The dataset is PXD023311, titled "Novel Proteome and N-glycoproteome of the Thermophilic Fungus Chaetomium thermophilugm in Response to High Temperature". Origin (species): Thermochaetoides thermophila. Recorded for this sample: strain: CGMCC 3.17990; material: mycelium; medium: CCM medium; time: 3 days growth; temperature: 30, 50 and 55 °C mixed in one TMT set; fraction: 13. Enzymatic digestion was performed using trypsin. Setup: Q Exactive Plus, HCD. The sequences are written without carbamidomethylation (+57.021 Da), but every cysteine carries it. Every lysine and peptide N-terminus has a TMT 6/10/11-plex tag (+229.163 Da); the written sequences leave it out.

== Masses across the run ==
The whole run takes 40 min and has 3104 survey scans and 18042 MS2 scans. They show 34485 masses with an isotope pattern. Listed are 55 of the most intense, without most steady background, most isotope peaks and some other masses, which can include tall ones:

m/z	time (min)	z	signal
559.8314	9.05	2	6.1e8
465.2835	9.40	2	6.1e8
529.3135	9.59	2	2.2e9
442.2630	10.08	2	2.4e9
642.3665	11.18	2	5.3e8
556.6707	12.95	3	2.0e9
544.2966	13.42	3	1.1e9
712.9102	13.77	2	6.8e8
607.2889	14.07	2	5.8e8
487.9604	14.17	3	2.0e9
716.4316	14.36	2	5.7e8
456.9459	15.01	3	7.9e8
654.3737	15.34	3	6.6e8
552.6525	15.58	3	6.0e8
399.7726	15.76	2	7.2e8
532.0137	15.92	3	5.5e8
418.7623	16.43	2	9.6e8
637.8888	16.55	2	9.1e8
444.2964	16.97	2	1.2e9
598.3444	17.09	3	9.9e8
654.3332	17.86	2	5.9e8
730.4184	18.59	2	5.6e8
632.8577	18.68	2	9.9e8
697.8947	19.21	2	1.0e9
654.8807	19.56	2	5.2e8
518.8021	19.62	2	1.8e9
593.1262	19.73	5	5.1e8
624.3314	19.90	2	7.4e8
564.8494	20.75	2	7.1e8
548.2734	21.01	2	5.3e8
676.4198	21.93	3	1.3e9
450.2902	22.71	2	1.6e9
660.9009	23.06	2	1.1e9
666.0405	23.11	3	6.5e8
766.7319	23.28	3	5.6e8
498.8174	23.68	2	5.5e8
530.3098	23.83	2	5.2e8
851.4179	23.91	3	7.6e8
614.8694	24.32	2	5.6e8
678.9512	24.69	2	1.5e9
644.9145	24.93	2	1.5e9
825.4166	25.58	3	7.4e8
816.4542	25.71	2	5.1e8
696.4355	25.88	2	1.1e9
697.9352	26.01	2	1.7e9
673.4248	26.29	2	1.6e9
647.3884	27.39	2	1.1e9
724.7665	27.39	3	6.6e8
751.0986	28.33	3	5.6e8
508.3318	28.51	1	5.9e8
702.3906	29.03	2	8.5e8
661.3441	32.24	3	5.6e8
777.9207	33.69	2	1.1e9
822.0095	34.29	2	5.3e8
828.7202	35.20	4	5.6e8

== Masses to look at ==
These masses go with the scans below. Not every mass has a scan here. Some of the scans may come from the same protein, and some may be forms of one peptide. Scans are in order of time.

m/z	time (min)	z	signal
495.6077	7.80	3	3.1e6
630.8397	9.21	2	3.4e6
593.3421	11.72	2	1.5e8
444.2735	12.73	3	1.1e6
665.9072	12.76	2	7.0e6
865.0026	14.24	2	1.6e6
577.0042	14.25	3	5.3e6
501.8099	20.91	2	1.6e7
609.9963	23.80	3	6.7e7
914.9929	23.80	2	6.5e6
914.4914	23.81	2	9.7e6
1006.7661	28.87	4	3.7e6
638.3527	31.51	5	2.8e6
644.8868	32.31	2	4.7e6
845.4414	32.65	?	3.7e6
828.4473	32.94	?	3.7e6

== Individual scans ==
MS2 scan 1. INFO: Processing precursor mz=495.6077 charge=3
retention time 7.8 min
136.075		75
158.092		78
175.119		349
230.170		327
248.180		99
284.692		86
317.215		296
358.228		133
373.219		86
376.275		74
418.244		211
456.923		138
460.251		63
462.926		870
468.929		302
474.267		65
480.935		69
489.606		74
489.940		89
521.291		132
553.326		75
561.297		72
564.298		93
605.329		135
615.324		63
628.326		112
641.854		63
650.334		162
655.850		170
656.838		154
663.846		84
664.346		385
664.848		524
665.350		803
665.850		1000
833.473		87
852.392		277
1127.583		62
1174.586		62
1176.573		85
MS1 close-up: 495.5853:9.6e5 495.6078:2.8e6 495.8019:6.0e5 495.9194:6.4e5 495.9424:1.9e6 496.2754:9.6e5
Ions assigned: Imm-Y = 136.075; y1-NH3 = 158.092; y1 = 175.119; cleaved tag = 230.170; y3 2+ = 317.215; b1 = 358.228; y5 2+ = 418.244; prec-H2O 3+ = 489.606; prec-H2O 3+ isotope = 489.940; b2 = 521.291; y7 2+ = 564.298; b6 2+ = 605.329; b3 = 650.334; b7 2+ = 655.850; b5 = 852.392; y7 = 1127.583
Sequence: QYESDKTR, near certain, 99%
Source protein: Chromatin modification-related protein EAF6 (CTHT_0056650, G0SCB7, Chaetomium thermophilum)

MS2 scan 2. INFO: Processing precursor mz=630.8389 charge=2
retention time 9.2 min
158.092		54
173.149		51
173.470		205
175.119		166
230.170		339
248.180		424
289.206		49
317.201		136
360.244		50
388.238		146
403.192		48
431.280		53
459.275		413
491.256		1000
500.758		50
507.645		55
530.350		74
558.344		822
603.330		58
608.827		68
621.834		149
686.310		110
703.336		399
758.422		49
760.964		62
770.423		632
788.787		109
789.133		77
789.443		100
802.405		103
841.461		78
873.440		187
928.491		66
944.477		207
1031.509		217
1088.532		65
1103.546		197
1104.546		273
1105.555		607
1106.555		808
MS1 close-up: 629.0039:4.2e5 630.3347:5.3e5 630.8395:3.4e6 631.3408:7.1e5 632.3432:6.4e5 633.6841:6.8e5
Ions assigned: y1-NH3 = 158.092; y1 = 175.119; cleaved tag = 230.170; a1 = 289.206; b1 = 317.201; a2 = 360.244; b2 = 388.238; y4-NH3 = 403.192; a3 = 431.280; b3 = 459.275; y5 = 491.256; a4 = 530.350; b4 = 558.344; prec-H2O 2+ = 621.834; y7-NH3 = 686.310; y7 = 703.336; b6 = 770.423; y8 = 802.405; b7 = 841.461; y9 = 873.440; b8 = 928.491; y10 = 944.477
Sequence: SAAVPN[+0.9840]ASGTR, near certain, 99%
Source protein: Chromatin modification-related protein EAF6 (CTHT_0056650, G0SCB7, Chaetomium thermophilum)

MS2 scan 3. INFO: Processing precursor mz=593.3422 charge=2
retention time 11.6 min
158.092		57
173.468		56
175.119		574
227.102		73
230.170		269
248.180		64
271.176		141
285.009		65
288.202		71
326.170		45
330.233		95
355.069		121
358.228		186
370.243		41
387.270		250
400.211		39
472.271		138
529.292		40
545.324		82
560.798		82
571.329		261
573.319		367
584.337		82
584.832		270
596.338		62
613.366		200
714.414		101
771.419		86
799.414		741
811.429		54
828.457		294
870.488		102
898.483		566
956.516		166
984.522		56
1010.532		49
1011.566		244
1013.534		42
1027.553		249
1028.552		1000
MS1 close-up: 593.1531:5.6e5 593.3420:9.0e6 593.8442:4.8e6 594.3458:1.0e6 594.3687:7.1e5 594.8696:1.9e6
Ions assigned: y1-NH3 = 158.092; y1 = 175.119; PE internal = 227.102; cleaved tag = 230.170; y2-NH3 = 271.176; y2 = 288.202; PEV internal = 326.170; a1 = 330.233; b1 = 358.228; y3-NH3 = 370.243; y3 = 387.270; b2 = 472.271; a3 = 545.324; b3 = 573.319; prec-H2O 2+ = 584.337; prec-NH3 2+ = 584.832; y5-NH3 = 596.338; y5 = 613.366; y6 = 714.414; a5 = 771.419; b5 = 799.414; y7-NH3 = 811.429; y7 = 828.457; a6 = 870.488; b6 = 898.483; b7 = 1011.566
Sequence: QNTPEVIR, near certain, 99%
Source protein: Uncharacterized protein (CTHT_0007790, G0RYT1, Chaetomium thermophilum)

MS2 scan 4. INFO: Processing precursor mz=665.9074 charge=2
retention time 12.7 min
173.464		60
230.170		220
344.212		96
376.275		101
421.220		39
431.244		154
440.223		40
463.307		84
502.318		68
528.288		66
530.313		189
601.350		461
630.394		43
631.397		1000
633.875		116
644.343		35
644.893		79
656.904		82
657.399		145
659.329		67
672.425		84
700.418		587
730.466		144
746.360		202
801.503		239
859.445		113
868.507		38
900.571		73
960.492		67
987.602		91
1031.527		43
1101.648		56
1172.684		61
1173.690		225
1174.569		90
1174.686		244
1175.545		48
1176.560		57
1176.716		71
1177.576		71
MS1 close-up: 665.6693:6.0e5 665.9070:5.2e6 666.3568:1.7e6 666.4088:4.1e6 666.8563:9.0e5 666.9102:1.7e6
Ions assigned: cleaved tag = 230.170; b1 = 344.212; y1 = 376.275; b2 = 431.244; y2 = 463.307; a3 = 502.318; b3 = 530.313; b4 = 601.350; y4 = 631.397; prec-H2O 2+ = 656.904; prec-NH3 2+ = 657.399; a5 = 672.425; b5 = 700.418; y5 = 730.466; y6 = 801.503; b7 = 868.507; y7 = 900.571; y8 = 987.602
Sequence: NSVAVPASK, near certain, 99%
Source protein: Uncharacterized protein (CTHT_0007790, G0RYT1, Chaetomium thermophilum)

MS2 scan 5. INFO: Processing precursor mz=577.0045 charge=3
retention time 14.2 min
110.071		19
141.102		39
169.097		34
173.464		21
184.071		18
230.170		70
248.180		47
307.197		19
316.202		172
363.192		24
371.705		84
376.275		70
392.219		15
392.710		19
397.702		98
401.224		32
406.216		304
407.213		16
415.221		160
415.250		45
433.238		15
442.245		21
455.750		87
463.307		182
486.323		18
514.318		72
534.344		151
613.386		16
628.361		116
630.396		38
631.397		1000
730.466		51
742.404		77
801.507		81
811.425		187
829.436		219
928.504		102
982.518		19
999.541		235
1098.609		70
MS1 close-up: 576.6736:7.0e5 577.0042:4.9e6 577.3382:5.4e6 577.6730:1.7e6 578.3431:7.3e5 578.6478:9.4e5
Compared with scan 4, this peptide measures about 398.19 Da heavier. The peaks in common include scan 4's y1, y2, y4, y5 and y6. Shifted by that mass: scan 4's b1 to 742.404 (b5 here), b2 to 829.436 (b6 here), b3 to 928.504 (b7 here), b4 to 999.541 (b8 here), b5 to 1098.609 (b9 here).
Ions assigned: PA-CO internal = 141.102; PA internal = 169.097; cleaved tag = 230.170; y4-H2O 2+ = 307.197; y4 2+ = 316.202; y1 = 376.275; b2 = 415.250; y2 = 463.307; a3 = 486.323; b3 = 514.318; y3 = 534.344; y4-H2O = 613.386; b4 = 628.361; y4 = 631.397; y5 = 730.466; b5 = 742.404; y6 = 801.507; b6-H2O = 811.425; b6 = 829.436; b7 = 928.504; b8-NH3 = 982.518; b8 = 999.541; b9 = 1098.609
Sequence: ANVNNSVAVPASK, near certain, 99%
Source protein: Uncharacterized protein (CTHT_0007790, G0RYT1, Chaetomium thermophilum)

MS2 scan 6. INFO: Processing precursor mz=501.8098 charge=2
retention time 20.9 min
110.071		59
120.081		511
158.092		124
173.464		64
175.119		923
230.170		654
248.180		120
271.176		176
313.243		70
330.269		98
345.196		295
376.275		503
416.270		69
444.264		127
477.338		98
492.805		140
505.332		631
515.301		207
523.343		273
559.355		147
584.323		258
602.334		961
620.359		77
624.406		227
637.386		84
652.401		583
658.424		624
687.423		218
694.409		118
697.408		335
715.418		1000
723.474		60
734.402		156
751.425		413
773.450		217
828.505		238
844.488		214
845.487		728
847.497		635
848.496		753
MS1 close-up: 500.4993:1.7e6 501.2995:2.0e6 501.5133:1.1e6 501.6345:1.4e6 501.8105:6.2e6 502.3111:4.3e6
Ions assigned: y1-NH3 = 158.092; y1 = 175.119; cleaved tag = 230.170; y2-NH3 = 271.176; b1 = 345.196; a2 = 416.270; b2 = 444.264; prec-H2O 2+ = 492.805; b3 = 515.301; y5 = 559.355; b4-H2O = 584.323; b4 = 602.334; y6 = 658.424; a5 = 687.423; b5-H2O = 697.408; b5 = 715.418; b6 = 828.505
Sequence: DVASLIR, near certain, 99%
Source protein: Nucleoporin NDC1 (NDC1, G0S235, Chaetomium thermophilum)

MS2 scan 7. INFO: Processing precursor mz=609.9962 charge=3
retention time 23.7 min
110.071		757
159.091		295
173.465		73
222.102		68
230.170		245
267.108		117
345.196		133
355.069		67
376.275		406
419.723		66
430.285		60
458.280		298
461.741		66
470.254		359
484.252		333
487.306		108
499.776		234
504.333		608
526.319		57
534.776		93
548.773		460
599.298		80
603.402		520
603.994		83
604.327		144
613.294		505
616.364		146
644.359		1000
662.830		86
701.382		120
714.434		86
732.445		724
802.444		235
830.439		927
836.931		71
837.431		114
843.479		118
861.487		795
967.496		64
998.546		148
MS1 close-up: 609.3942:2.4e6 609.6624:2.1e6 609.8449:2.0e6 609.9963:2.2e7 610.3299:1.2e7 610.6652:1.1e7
Ions assigned: Imm-H = 110.071; Imm-W = 159.091; cleaved tag = 230.170; HE internal = 267.108; b1 = 345.196; y1 = 376.275; a2 = 430.285; b2 = 458.280; b5 2+ = 484.252; y2-NH3 = 487.306; y6 2+ = 499.776; y2 = 504.333; b6 2+ = 548.773; y3 = 603.402; prec-H2O 3+ = 603.994; prec-NH3 3+ = 604.327; b7 2+ = 613.294; a3 = 616.364; b3 = 644.359; b8 2+ = 662.830; y4-H2O = 714.434; y4 = 732.445; a4 = 802.444; b4 = 830.439; y5-H2O = 843.479; y5 = 861.487; b5 = 967.496; y6 = 998.546
Sequence: DLWWHEEVQK, near certain, 99%
Source protein: Acetyl-coenzyme A synthetase (CTHT_0004420, G0RZW2, Chaetomium thermophilum)

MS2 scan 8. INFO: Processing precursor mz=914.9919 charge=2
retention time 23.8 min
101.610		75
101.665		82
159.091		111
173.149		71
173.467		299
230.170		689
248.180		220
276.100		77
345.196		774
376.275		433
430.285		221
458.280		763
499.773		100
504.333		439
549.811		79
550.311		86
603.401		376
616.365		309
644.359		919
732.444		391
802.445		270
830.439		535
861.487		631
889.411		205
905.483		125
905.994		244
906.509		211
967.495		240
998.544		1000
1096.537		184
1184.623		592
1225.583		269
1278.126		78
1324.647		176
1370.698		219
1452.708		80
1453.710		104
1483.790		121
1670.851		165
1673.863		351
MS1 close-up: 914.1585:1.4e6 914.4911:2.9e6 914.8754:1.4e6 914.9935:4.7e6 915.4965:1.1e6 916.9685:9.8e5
Ions assigned: Imm-W = 159.091; cleaved tag = 230.170; b1 = 345.196; y1 = 376.275; a2 = 430.285; b2 = 458.280; y6 2+ = 499.773; y2 = 504.333; y3 = 603.401; a3 = 616.365; b3 = 644.359; y4 = 732.444; a4 = 802.445; b4 = 830.439; y5 = 861.487; prec-H2O 2+ = 905.483; b5 = 967.495; y6 = 998.544; b6 = 1096.537; y7 = 1184.623; b7 = 1225.583; b8 = 1324.647; y8 = 1370.698; b9 = 1452.708; b9 isotope = 1453.710; y9 = 1483.790
Sequence: DLWWHEEVQK picked at isotope +1, near certain, 99%
Source protein: Acetyl-coenzyme A synthetase (CTHT_0004420, G0RZW2, Chaetomium thermophilum)

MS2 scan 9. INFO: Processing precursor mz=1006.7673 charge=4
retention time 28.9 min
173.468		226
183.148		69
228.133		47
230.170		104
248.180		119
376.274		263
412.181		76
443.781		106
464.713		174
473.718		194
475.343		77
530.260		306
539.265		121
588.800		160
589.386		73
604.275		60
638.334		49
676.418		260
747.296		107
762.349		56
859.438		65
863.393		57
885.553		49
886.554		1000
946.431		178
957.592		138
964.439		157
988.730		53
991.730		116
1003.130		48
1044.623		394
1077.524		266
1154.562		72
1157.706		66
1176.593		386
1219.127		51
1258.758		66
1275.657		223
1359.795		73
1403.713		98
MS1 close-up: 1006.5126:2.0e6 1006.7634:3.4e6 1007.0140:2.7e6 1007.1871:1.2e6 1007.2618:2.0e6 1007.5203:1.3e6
Ions assigned: VQ internal = 228.133; cleaved tag = 230.170; y1 = 376.274; AENP internal = 412.181; y6 2+ = 443.781; y2 = 475.343; y3 = 589.386; b4 = 604.275; y4 = 676.418; b6 = 762.349; b7 = 863.393; y6 = 886.554; b8-H2O = 946.431; y7 = 957.592; b8 = 964.439; y8 = 1044.623; b9 = 1077.524; y9 = 1157.706; b10 = 1176.593; y10 = 1258.758; b11 = 1275.657; y11 = 1359.795; b12 = 1403.713
Sequence: SGDN[+0.9840]GTTTLVVQSAENPNAEGYDITTISAPISNVK picked at isotope +1, very likely, 90%
Source protein: Chromatin modification-related protein EAF6 (CTHT_0056650, G0SCB7, Chaetomium thermophilum)

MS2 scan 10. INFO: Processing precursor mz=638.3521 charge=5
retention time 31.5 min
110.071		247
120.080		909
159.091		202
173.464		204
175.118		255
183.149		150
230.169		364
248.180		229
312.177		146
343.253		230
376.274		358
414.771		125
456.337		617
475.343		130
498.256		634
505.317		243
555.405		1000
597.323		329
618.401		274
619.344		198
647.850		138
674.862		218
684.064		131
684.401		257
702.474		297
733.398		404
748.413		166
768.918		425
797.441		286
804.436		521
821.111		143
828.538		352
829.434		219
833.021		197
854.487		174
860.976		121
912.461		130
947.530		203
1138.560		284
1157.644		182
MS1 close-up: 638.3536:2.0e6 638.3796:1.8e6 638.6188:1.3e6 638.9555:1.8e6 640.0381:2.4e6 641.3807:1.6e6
Ions assigned: Imm-H = 110.071; Imm-F = 120.080; Imm-W = 159.091; y1 = 175.118; cleaved tag = 230.169; y2 = 312.177; b1 = 343.253; b2 = 456.337; y3 = 498.256; b3 = 555.405; y4 = 597.323; b9 2+ = 647.850; b13 3+ = 684.064; b13 3+ isotope = 684.401; b4 = 702.474; y10 2+ = 748.413; y6 = 797.441; y18 3+ = 829.434; y12 2+ = 854.487; y7 = 912.461; y13 2+ = 947.530; y9 = 1138.560; b8 = 1157.644
Sequence: LLVFPDENHWVLKPEN[+0.9840]SLVWHR, near certain, 98%
Source protein: Chromatin modification-related protein EAF6 (CTHT_0056650, G0SCB7, Chaetomium thermophilum)

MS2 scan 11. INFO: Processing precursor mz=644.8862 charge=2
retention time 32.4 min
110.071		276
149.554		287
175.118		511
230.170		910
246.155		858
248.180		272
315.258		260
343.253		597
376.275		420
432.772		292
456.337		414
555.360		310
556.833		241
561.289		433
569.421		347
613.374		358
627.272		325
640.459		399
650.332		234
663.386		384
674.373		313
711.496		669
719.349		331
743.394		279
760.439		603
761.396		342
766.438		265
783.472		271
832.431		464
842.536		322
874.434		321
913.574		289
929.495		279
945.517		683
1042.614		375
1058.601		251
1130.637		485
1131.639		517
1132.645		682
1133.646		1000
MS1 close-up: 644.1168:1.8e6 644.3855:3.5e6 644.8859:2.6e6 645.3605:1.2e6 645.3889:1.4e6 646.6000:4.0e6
Ions assigned: y1 = 175.118; cleaved tag = 230.170; y2 = 246.155; a1 = 315.258; b1 = 343.253; b2 = 456.337; b3 = 569.421; b4 = 640.459; b5 = 711.496; y7 = 719.349; y8 = 832.431; b6 = 842.536; b7 = 913.574; y9 = 945.517; b8 = 1042.614
Sequence: LLLAAMAEAR picked at isotope +1, near certain, 99%
Source protein: N-acetyltransferase domain-containing protein (CTHT_0074220, G0SI23, Chaetomium thermophilum)

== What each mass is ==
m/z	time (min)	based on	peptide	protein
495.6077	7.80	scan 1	QYESDKTR	Chromatin modification-related protein EAF6 (G0SCB7)
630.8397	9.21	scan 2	SAAVPN[+0.9840]ASGTR	Chromatin modification-related protein EAF6 (G0SCB7)
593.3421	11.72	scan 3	QNTPEVIR	Uncharacterized protein (G0RYT1)
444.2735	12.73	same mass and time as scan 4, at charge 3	NSVAVPASK	Uncharacterized protein (G0RYT1)
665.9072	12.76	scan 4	NSVAVPASK	Uncharacterized protein (G0RYT1)
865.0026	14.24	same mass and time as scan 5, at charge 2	ANVNNSVAVPASK	Uncharacterized protein (G0RYT1)
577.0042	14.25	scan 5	ANVNNSVAVPASK	Uncharacterized protein (G0RYT1)
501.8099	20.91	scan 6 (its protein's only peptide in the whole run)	DVASLIR	NDC1 (rests on one peptide)
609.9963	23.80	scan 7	DLWWHEEVQK	Acetyl-coenzyme A synthetase (G0RZW2)
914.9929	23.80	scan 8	DLWWHEEVQK picked at isotope +1	Acetyl-coenzyme A synthetase (G0RZW2)
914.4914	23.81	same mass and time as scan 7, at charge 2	DLWWHEEVQK	Acetyl-coenzyme A synthetase (G0RZW2)
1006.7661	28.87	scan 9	SGDN[+0.9840]GTTTLVVQSAENPNAEGYDITTISAPISNVK picked at isotope +1	Chromatin modification-related protein EAF6 (G0SCB7)
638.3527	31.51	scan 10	LLVFPDENHWVLKPEN[+0.9840]SLVWHR	Chromatin modification-related protein EAF6 (G0SCB7)
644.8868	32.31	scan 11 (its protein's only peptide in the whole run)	LLLAAMAEAR picked at isotope +1	N-acetyltransferase domain-containing protein (G0SI23) (rests on one peptide)
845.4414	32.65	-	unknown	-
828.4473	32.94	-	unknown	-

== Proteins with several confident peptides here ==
- Scans 1, 2, 9 and 10: 4 peptides of Chromatin modification-related protein EAF6 (CTHT_0056650, G0SCB7, Chaetomium thermophilum). These scans cover residues 217-227, 281-315, 491-498 and 861-882 of its 908 residues.
- Scans 3, 4 and 5: 3 peptides of Uncharacterized protein (CTHT_0007790, G0RYT1, Chaetomium thermophilum). These scans cover residues 15-27 and 68-75 of its 100 residues.